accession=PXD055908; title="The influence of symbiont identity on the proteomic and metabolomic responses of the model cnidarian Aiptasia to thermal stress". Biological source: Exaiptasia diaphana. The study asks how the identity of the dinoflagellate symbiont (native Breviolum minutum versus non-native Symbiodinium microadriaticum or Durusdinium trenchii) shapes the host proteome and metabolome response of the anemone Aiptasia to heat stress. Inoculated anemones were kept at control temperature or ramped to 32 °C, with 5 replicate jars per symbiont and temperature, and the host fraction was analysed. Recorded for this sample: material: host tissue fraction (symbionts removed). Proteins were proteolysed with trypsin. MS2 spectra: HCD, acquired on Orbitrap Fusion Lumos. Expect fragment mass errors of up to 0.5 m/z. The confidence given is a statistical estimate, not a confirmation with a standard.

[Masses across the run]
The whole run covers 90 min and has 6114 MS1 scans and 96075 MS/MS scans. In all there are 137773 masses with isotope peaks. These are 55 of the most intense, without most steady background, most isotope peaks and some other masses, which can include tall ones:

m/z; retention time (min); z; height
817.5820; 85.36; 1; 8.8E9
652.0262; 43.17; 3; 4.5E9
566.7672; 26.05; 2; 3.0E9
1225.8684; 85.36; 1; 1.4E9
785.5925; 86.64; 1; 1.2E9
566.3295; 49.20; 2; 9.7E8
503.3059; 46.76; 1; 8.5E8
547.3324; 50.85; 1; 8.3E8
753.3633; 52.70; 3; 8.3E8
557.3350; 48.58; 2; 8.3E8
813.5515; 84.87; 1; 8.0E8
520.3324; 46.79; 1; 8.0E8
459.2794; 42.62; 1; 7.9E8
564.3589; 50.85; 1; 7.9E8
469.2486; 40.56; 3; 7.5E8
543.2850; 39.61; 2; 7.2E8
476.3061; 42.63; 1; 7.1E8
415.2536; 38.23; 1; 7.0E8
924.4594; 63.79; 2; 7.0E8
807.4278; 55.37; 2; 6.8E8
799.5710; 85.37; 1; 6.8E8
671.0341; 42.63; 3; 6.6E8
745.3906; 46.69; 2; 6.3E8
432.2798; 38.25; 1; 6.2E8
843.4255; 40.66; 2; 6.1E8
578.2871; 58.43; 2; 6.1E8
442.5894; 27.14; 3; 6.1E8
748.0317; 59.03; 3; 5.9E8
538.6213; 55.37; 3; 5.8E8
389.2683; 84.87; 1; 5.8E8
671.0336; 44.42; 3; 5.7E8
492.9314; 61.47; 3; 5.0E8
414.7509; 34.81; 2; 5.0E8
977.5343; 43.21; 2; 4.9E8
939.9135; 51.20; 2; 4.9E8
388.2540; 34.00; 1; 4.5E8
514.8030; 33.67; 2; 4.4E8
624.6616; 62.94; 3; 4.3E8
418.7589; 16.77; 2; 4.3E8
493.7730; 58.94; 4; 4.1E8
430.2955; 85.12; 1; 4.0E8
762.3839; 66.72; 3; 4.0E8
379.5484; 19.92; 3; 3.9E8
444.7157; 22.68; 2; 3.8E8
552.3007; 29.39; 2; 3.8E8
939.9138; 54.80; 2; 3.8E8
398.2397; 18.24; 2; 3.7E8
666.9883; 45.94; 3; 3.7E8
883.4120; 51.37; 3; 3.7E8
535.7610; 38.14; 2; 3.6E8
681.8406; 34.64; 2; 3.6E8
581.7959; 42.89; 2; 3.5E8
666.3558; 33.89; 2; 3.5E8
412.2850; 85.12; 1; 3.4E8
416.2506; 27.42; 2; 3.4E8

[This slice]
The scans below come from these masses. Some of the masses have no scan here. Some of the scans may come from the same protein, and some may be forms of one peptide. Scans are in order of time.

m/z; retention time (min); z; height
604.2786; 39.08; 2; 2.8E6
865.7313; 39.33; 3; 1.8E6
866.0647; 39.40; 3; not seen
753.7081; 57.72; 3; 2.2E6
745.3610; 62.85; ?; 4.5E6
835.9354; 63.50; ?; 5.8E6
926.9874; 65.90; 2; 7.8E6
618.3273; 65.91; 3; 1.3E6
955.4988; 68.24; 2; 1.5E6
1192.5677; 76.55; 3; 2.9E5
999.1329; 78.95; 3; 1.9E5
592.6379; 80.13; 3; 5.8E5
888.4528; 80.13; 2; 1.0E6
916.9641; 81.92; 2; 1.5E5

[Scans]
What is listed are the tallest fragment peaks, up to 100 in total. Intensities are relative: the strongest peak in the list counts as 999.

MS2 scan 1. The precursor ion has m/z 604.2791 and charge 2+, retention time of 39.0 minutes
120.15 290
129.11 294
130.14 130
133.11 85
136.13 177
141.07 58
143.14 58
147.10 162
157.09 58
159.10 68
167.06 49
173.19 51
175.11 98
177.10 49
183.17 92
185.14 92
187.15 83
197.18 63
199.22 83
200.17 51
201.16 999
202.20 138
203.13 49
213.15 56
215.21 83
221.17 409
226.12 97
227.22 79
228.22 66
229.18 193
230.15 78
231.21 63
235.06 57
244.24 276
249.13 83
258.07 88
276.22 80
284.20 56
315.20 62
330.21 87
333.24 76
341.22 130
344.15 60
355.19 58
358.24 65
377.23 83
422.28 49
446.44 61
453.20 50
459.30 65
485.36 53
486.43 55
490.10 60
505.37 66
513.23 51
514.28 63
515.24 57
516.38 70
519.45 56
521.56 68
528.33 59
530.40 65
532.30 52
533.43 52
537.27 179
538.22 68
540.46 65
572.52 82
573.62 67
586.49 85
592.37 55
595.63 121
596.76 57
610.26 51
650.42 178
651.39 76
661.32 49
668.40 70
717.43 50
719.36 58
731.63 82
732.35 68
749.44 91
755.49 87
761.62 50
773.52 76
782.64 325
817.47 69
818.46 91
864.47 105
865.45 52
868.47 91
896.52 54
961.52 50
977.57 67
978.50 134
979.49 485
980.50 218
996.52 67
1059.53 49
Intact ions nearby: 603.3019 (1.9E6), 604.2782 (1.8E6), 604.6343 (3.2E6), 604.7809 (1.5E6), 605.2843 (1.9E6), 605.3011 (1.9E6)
Marked peaks:
- a2, 201.16
- y8, 979.49
- y1-H2O, 129.11
- y8 M+1, 980.50
- b2, 229.18
- y4, 537.27
- y5, 650.42
- y1, 147.10
- parent-H2O^2, 595.63
- y7, 864.47
- y6, 749.44
- y3, 377.23
- y2, 276.22
- y5 M+1, 651.39
- y4 M+1, 538.22
- b4, 459.30
- b3, 344.15
- y7 M+1, 865.45
- y8-H2O, 961.52
Proposed peptides: {"DIDDVIC(+57.02)TEK": "almost certain"}
From: Uncharacterized protein (A0A913XKI4)

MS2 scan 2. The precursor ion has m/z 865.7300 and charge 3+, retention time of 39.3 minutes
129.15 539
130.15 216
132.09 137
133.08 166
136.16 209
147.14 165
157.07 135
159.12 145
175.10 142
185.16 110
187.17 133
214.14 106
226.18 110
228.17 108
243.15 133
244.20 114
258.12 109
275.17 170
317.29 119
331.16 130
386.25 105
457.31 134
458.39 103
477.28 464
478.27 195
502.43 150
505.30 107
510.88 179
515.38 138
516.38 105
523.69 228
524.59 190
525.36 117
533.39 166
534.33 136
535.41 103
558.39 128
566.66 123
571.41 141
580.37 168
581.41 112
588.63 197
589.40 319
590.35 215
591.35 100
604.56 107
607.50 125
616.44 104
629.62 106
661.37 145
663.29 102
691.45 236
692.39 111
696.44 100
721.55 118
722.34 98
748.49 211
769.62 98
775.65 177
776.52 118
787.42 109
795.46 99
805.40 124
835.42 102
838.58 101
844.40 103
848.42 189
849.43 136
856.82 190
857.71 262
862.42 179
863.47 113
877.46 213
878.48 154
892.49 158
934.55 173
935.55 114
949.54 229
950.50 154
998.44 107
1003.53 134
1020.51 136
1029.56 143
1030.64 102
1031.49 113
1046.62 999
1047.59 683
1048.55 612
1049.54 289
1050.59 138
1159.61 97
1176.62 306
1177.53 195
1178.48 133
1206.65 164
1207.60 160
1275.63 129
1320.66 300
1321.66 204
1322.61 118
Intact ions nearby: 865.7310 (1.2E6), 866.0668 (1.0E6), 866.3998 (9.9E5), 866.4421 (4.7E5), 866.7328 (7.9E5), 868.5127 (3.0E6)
Marked peaks:
- y10, 1046.62
- y10 M+1, 1047.59
- a2 or y1-H2O, 129.15
- y4, 477.28
- b12, 1176.62
- y12, 1320.66
- b8, 691.45
- y9, 949.54
- b9, 877.46
- y7, 748.49
- y12 M+1, 1321.66
- y4 M+1, 478.27
- b12 M+1, 1177.53
- y8, 862.42
- b15^2, 775.65
- b10, 934.55
- y1, 147.14
- y11, 1206.65
- b9 M+1, 878.48
- y9 M+1, 950.50
- Imm-W, 159.12
- y10-NH3, 1029.56
- a11, 1020.51
- b2, 157.07
- b20^2, 1003.53
- b13, 1275.63
- y3, 317.29
- b10 M+1, 935.55
- y8 M+1, 863.47
- b11-NH3, 1031.49
- b8 M+1, 692.39
- b6, 505.30
- b3, 214.14
- y10-NH3 M+1, 1030.64
- b23-H2O^2 or b12-NH3, 1159.61
Proposed peptides: {"GVGGPHGEWGNQVNC(+57.02)PSNSAIC(+57.02)GIK": "almost certain"}
From: Vitelline membrane outer layer protein 1 (A0A913YE10)

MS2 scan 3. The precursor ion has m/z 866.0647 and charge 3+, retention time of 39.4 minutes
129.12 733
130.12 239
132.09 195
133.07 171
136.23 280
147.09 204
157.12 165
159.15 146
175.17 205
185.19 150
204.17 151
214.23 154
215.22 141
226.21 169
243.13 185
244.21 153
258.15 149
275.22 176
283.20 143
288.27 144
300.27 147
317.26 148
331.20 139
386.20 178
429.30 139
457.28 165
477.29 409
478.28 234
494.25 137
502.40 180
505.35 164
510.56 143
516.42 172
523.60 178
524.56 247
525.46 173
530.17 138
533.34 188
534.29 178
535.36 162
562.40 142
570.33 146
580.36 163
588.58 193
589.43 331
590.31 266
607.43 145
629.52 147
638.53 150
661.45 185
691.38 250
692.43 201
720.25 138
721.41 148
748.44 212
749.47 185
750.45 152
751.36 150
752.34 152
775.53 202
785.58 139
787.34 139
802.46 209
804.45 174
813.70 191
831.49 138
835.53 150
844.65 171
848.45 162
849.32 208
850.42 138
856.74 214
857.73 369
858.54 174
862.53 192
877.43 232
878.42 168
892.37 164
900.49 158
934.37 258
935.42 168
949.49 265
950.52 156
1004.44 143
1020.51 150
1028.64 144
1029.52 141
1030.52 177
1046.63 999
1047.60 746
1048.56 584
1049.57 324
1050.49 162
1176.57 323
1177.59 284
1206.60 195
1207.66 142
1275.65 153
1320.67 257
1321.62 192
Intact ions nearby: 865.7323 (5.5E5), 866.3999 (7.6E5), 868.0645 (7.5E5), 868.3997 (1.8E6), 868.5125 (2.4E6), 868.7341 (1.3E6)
Marked peaks:
- y10, 1046.63
- y10 M+1, 1047.60
- a2 or y1-H2O, 129.12
- y4, 477.29
- b12, 1176.57
- b12 M+1, 1177.59
- y9, 949.49
- b10, 934.37
- y12, 1320.67
- b8, 691.38
- b9, 877.43
- y7, 748.44
- y1, 147.09
- b15^2, 775.53
- y11, 1206.60
- y12 M+1, 1321.62
- y8, 862.53
- y6, 661.45
- b11-H2O, 1030.52
- b9 M+1, 878.42
- b10 M+1, 935.42
- b2, 157.12
- b6, 505.35
- y9 M+1, 950.52
- b3, 214.23
- b13, 1275.65
- a11, 1020.51
- b13^2, 638.53
- y3, 317.26
- y3-NH3, 300.27
- Imm-W, 159.15
- y11 M+1, 1207.66
- b7, 562.40
- y15^2, 831.49
Proposed peptides: {"GVGGPHGEWGNQVNC(+57.02)PSNSAIC(+57.02)GIK at M+1": "almost certain"}
From: Vitelline membrane outer layer protein 1 (A0A913YE10)

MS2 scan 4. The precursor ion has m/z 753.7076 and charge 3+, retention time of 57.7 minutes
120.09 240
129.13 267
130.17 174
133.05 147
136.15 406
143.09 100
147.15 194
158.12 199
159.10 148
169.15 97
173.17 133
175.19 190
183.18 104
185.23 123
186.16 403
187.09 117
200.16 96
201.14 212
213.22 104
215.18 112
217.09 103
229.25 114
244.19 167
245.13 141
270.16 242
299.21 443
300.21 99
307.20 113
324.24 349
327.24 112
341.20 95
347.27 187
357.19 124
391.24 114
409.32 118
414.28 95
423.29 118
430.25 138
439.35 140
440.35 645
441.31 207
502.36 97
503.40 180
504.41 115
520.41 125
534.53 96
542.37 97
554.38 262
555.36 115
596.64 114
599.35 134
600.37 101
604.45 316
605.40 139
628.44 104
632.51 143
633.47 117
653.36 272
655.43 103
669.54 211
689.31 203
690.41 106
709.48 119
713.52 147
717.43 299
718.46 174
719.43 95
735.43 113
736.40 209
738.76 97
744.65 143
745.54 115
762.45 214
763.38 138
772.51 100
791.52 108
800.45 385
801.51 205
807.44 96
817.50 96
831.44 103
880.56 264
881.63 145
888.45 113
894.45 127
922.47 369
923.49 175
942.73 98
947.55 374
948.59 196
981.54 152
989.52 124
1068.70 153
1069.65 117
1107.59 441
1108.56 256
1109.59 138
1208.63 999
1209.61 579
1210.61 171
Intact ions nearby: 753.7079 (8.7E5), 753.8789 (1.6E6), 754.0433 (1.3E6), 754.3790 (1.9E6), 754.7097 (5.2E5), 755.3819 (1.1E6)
Marked peaks:
- Imm-Y, 136.15
- b7, 922.47
- b2, 324.24
- y6, 604.45
- y7, 717.43
- y1-H2O, 129.13
- y8, 880.56
- b6, 762.45
- y13^2, 669.54
- y1, 147.15
- y3, 347.27
- y5, 503.40
- b7 M+1, 923.49
- y7 M+1, 718.46
- y10, 1068.70
- y9, 981.54
- y8 M+1, 881.63
- y6 M+1, 605.40
- b6 M+1, 763.38
- a7, 894.45
- b4, 520.41
- y10 M+1, 1069.65
Proposed peptides: {"WHPVLEC(+57.02)PGDSTYLTGVSIK": "almost certain"}
From: Vitelline membrane outer layer protein 1 (A0A913YE10)

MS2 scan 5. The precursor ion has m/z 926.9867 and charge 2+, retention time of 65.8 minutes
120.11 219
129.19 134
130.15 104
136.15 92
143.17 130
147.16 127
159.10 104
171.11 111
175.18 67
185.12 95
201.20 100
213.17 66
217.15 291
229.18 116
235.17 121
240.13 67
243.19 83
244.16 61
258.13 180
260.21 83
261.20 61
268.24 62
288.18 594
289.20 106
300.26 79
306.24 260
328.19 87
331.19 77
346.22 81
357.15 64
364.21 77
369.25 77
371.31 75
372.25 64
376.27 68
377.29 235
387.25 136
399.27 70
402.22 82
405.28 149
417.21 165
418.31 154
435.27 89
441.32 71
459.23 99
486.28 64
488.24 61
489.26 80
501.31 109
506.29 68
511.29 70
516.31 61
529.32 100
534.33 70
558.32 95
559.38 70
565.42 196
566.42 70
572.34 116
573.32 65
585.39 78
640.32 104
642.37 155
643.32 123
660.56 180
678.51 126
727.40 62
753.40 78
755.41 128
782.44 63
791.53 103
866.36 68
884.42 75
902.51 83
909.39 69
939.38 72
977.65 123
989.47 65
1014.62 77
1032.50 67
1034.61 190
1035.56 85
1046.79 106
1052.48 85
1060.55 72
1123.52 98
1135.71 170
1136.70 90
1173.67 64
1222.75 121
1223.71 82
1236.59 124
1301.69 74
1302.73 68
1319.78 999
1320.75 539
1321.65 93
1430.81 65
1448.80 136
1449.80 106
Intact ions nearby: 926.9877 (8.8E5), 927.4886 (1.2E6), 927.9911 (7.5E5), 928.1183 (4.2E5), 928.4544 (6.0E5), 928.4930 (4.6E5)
Marked peaks:
- y13, 1319.78
- b3-H2O, 288.18
- y13 M+1, 1320.75
- b2-H2O, 217.15
- b3, 306.24
- a4, 377.29
- y5, 565.42
- y10, 1034.61
- y13^2 or y6-H2O, 660.56
- y11, 1135.71
- y4, 418.31
- b4, 405.28
- b4-H2O, 387.25
- y14, 1448.80
- y1-H2O, 129.19
- y1, 147.16
- y6, 678.51
- y9, 977.65
- y12, 1222.75
- b2, 235.17
- y14 M+1, 1449.80
- y7, 791.53
- y11 M+1, 1136.70
- y10 M+1, 1035.56
- y2-NH3, 243.19
- y2, 260.21
- y12 M+1, 1223.71
- y9^2, 489.26
- y3, 331.19
- y13-H2O, 1301.69
- y5 M+1, 566.42
- b5, 534.33
- a5, 506.29
- y14-H2O, 1430.81
- b5-H2O, 516.31
Proposed peptides: {"FSAVEPSTGGELIFSALK": "almost certain"}
From: Uncharacterized protein (A0A913XKI4)

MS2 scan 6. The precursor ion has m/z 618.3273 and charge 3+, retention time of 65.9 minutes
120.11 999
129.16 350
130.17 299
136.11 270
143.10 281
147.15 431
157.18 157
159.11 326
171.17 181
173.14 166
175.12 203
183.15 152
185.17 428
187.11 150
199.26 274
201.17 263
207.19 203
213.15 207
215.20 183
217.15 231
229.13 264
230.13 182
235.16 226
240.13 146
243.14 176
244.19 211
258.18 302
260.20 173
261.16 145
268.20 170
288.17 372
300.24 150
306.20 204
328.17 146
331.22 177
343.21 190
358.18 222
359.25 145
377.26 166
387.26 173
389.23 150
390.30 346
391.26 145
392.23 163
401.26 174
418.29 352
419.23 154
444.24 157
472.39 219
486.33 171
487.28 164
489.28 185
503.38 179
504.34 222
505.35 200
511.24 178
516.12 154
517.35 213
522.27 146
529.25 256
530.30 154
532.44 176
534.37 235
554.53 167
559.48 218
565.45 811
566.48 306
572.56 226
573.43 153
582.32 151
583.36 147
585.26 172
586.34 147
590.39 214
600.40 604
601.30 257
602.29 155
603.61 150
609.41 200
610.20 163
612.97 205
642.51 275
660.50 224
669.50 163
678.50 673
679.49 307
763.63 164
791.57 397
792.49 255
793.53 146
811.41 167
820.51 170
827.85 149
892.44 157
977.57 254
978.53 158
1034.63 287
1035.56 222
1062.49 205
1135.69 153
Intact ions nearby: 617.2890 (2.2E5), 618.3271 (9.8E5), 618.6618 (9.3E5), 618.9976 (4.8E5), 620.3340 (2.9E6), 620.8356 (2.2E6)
The same neutral mass as scan 5, at another charge and at about the same time. The peaks in common include that scan's y4, y5, y6, y7, y9, y9^2, y10 and y11.
Marked peaks:
- Imm-F, 120.11
- y5, 565.45
- y6, 678.50
- y1, 147.15
- y7, 791.57
- b3-H2O, 288.17
- y4, 418.29
- y1-H2O, 129.16
- y6 M+1, 679.49
- y5 M+1, 566.48
- y10, 1034.63
- y7 M+1, 792.49
- y9, 977.57
- b5, 534.37
- b2-H2O, 217.15
- b2, 235.16
- y13^2 or y6-H2O, 660.50
- y10 M+1, 1035.56
- b11, 1062.49
- b3, 306.20
- a2, 207.19
- y9^2, 489.28
- y3, 331.22
- y4-NH3, 401.26
- y2, 260.20
- b4-H2O, 387.26
- a4, 377.26
- y9 M+1, 978.53
- y11, 1135.69
Proposed peptides: {"FSAVEPSTGGELIFSALK": "almost certain"}
From: Uncharacterized protein (A0A913XKI4)

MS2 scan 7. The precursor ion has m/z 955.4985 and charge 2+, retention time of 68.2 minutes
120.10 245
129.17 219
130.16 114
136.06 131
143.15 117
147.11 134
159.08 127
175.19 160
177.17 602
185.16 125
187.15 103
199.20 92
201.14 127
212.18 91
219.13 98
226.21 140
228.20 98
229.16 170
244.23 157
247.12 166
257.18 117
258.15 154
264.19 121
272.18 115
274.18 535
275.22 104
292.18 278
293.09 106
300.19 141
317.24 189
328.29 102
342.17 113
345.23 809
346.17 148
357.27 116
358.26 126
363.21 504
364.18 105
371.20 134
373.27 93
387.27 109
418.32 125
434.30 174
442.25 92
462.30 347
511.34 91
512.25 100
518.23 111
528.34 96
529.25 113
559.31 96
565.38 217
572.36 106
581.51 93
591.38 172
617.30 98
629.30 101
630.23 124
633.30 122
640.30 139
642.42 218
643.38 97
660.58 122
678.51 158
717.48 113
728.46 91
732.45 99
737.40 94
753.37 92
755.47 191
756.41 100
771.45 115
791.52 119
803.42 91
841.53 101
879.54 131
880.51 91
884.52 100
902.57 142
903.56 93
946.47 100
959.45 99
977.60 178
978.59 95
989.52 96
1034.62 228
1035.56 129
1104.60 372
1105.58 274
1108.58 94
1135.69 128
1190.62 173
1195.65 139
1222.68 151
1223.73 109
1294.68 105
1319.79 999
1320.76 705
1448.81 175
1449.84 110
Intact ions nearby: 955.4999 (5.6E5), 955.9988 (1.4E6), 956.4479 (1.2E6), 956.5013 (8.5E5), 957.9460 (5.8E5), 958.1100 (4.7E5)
Relative to scan 6, the neutral mass is about 57.02 Da heavier. The peaks in common include scan 6's y1, y4, y5, y6, y7, y9, y10 and y11. Moved by the same mass: scan 6's b2 to 292.18, b3 to 363.21, b5 to 591.38.
Marked peaks:
- y13, 1319.79
- b3-H2O, 345.23
- y13 M+1, 1320.76
- a1, 177.17
- b2-H2O, 274.18
- b3, 363.21
- b4, 462.30
- b2, 292.18
- Imm-F, 120.10
- y10, 1034.62
- y1-H2O, 129.17
- y5, 565.38
- y9, 977.60
- y14, 1448.81
- a4, 434.30
- b5, 591.38
- y6, 678.51
- y12, 1222.68
- y8-H2O, 902.57
- y1, 147.11
- y10 M+1, 1035.56
- y11, 1135.69
- y4, 418.32
- a2, 264.19
- y7, 791.52
- y14 M+1, 1449.84
- y12 M+1, 1223.73
- b3 M+1, 364.18
- parent-H2O^2, 946.47
- y9 M+1, 978.59
Proposed peptides: {"(+57.02)-FSAVEPSTGGELIFSALK": "more likely than not"}
From: Uncharacterized protein (A0A913XKI4), if the peptide is right

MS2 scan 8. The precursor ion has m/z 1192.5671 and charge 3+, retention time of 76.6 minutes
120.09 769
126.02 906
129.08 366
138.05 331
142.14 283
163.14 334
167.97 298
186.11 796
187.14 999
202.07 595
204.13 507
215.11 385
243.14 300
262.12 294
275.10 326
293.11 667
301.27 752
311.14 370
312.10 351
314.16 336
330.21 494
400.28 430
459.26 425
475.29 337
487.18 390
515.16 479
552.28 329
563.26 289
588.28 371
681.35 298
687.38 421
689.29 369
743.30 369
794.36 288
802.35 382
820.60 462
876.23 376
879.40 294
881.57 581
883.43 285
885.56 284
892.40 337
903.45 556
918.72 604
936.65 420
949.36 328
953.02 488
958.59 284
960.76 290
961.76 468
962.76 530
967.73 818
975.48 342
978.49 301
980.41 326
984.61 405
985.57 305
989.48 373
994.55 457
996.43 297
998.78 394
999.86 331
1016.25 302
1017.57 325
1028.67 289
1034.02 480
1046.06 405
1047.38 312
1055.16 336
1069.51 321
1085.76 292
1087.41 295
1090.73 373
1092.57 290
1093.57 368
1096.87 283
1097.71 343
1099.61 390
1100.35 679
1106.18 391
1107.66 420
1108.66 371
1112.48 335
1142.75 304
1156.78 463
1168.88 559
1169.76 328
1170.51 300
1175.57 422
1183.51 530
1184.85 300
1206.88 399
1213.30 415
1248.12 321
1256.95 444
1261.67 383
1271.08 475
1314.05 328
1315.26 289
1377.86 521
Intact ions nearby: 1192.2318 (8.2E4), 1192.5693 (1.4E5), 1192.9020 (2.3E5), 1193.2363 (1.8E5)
Marked peaks:
- a2, 187.14
- Imm-F, 120.09
- b21^2, 1168.88
- b8, 903.45
- b3, 330.21
- b4, 459.26
- b6, 687.38
- b2, 215.11
- b7, 802.35
- b5, 588.28
- y5, 475.29
- y2, 163.14
- a10, 1087.41
- y3, 262.12
- y24-H2O^3 or b8-H2O, 885.56
Proposed peptides: {"LTDEEVDTLVHGLEDKQGQIDC(+57.02)EQFISNVVSG at M+1": "highly likely"}
From: EF-hand domain-containing protein (A0A913YC10)

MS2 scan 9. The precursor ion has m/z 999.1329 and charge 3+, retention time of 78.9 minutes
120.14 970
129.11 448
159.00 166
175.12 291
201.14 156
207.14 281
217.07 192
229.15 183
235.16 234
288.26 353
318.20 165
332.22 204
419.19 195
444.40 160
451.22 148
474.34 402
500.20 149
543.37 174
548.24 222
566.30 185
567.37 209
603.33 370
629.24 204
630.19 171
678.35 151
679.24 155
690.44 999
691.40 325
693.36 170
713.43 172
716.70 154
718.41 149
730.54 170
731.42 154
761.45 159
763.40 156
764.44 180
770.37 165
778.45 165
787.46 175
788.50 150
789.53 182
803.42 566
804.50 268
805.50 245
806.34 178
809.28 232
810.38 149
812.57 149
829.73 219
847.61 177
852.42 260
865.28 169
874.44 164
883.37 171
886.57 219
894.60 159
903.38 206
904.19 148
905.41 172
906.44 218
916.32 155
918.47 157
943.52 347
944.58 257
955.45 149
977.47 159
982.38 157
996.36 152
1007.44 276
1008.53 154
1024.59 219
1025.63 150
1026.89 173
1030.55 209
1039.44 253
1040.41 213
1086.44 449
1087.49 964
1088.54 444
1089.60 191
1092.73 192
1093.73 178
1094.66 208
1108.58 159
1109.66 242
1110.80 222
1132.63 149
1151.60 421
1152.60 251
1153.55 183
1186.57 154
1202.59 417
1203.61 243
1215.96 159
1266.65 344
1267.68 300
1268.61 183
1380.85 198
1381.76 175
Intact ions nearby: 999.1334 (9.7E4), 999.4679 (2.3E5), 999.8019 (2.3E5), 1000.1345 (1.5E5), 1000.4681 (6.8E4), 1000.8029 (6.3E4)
Marked peaks:
- y6 or y13^2, 690.44
- Imm-F, 120.14
- y7, 803.42
- y11, 1151.60
- y4, 474.34
- y5, 603.33
- y2, 288.26
- y12, 1266.65
- y12 M+1, 1267.68
- y1, 175.12
- a2, 207.14
- y9, 1007.44
- y7 M+1, 804.50
- y11 M+1, 1152.60
- b2, 235.16
- b5-H2O, 548.24
- y10, 1094.66
- y20^2, 1092.73
- b5, 566.30
- b3-H2O, 318.20
- y22^2, 1215.96
- y9 M+1, 1008.53
- b4, 451.22
Proposed peptides: {"FSTDDFVDSLKVFDIDGSGM(+15.99)ISEGELR": "almost certain"}
From: EF-hand domain-containing protein (A0A913YC10)

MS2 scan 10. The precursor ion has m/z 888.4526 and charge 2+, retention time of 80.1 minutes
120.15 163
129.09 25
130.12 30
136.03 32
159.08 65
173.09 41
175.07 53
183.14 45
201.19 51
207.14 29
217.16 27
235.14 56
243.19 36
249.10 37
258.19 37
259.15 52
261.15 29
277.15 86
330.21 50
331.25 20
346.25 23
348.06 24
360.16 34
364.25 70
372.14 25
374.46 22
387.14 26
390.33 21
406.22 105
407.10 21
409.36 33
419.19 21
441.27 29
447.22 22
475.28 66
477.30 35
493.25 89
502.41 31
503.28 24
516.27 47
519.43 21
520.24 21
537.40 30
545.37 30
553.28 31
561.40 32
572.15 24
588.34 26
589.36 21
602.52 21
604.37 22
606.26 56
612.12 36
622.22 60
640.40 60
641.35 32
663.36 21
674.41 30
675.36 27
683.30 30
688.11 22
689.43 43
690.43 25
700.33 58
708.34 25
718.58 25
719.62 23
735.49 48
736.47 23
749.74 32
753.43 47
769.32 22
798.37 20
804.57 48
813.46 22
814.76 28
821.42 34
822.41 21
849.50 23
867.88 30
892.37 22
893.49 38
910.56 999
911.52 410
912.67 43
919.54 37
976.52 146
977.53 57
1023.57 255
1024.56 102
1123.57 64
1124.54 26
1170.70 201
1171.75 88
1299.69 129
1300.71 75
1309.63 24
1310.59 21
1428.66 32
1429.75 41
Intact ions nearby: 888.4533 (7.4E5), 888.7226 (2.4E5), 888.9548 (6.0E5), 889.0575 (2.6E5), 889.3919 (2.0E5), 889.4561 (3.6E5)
Marked peaks:
- y7, 910.56
- y7 M+1, 911.52
- y8, 1023.57
- y9, 1170.70
- Imm-F, 120.15
- y10, 1299.69
- y8 M+1, 1024.56
- y9 M+1, 1171.75
- y10 M+1, 1300.71
- y5, 700.33
- b5, 606.26
- y1, 175.07
- b2, 201.19
- b3-H2O, 330.21
- b6, 753.43
- b2-H2O, 183.14
- a2, 173.09
- y7-NH3, 893.49
- b4, 477.30
- y3, 409.36
- Imm-Y, 136.03
- y11, 1428.66
- y4, 537.40
- y5-NH3, 683.30
- b5-H2O, 588.34
- y6, 813.46
- y4-NH3, 520.24
Proposed peptides: {"ISFEEFLPIYQSFR": "almost certain"}
From: EF-hand domain-containing protein (A0A913YC10)

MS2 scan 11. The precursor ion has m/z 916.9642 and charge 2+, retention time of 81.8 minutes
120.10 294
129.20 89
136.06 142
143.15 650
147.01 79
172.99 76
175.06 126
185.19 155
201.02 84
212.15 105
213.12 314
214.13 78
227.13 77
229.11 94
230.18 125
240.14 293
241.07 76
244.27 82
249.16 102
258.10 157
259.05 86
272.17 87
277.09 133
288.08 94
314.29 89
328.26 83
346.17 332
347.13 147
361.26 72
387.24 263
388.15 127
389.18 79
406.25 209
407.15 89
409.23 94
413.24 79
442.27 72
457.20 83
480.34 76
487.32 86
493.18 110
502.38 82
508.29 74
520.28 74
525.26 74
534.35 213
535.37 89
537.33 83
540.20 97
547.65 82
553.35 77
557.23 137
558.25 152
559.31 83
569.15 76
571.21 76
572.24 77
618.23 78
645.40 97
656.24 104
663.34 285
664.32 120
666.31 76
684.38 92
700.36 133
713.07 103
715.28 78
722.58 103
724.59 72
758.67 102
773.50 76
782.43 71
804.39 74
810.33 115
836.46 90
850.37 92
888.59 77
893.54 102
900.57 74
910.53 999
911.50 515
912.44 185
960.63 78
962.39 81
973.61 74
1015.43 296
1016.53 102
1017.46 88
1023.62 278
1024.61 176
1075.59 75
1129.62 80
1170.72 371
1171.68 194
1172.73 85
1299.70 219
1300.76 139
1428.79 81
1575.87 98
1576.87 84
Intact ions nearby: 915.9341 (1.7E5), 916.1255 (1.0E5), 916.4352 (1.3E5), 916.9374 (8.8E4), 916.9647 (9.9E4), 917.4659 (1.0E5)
Relative to scan 10, the neutral mass is about 57.02 Da heavier. The peaks in common include scan 10's y3, y4, y5, y7, y8, y9, y10 and y11. Moved by the same mass: scan 10's b2 to 258.10, b4 to 534.35, b5 to 663.34, b6 to 810.33.
Marked peaks:
- y7, 910.53
- a1, 143.15
- y7 M+1, 911.50
- y9, 1170.72
- Imm-F, 120.10
- b2-H2O, 240.14
- b5, 663.34
- y8, 1023.62
- b3-H2O, 387.24
- y10, 1299.70
- b4, 534.35
- y9 M+1, 1171.68
- y8 M+1, 1024.61
- b2, 258.10
- Imm-Y, 136.06
- y10 M+1, 1300.76
- y5, 700.36
- y1, 175.06
- a2, 230.18
- b5 M+1, 664.32
- b6, 810.33
- y7-NH3, 893.54
- y12, 1575.87
- b5-H2O, 645.40
- y3, 409.23
- b4 M+1, 535.37
- y12 M+1, 1576.87
- y4, 537.33
- y11, 1428.79
- y4-NH3, 520.28
- a6, 782.43
Proposed peptides: {"(+57.02)-ISFEEFLPIYQSFR": "more likely than not"}
From: EF-hand domain-containing protein (A0A913YC10), if the peptide is right

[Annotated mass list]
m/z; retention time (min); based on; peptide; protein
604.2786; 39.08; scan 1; DIDDVIC(+57.02)TEK; Uncharacterized protein (A0A913XKI4)
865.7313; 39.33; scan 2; GVGGPHGEWGNQVNC(+57.02)PSNSAIC(+57.02)GIK; Vitelline membrane outer layer protein 1 (A0A913YE10)
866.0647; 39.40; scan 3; GVGGPHGEWGNQVNC(+57.02)PSNSAIC(+57.02)GIK at M+1; Vitelline membrane outer layer protein 1 (A0A913YE10)
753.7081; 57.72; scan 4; WHPVLEC(+57.02)PGDSTYLTGVSIK; Vitelline membrane outer layer protein 1 (A0A913YE10)
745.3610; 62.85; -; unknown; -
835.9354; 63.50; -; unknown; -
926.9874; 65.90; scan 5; FSAVEPSTGGELIFSALK; Uncharacterized protein (A0A913XKI4)
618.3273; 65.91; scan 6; FSAVEPSTGGELIFSALK; Uncharacterized protein (A0A913XKI4)
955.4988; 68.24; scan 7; (+57.02)-FSAVEPSTGGELIFSALK (uncertain); Uncharacterized protein (A0A913XKI4), if the peptide is right
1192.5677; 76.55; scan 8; LTDEEVDTLVHGLEDKQGQIDC(+57.02)EQFISNVVSG at M+1; EF-hand domain-containing protein (A0A913YC10)
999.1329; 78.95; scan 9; FSTDDFVDSLKVFDIDGSGM(+15.99)ISEGELR; EF-hand domain-containing protein (A0A913YC10)
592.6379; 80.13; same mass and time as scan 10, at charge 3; ISFEEFLPIYQSFR; EF-hand domain-containing protein (A0A913YC10)
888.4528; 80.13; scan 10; ISFEEFLPIYQSFR; EF-hand domain-containing protein (A0A913YC10)
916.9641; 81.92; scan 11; (+57.02)-ISFEEFLPIYQSFR (uncertain); EF-hand domain-containing protein (A0A913YC10), if the peptide is right

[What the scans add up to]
- Scans 1, 5 and 6: 2 peptides of Uncharacterized protein (A0A913XKI4). These scans cover residues 85-112 of its 152 residues. Scan 7 may belong here too.
- Scans 2, 3 and 4: 2 peptides of Vitelline membrane outer layer protein 1 (A0A913YE10). These scans cover residues 99-118 and 147-171 of its 196 residues.
- Scans 8, 9 and 10: 3 peptides of EF-hand domain-containing protein (A0A913YC10). These scans cover residues 64-77, 83-109 and 119-150 of its 150 residues. Scan 11 may belong here too.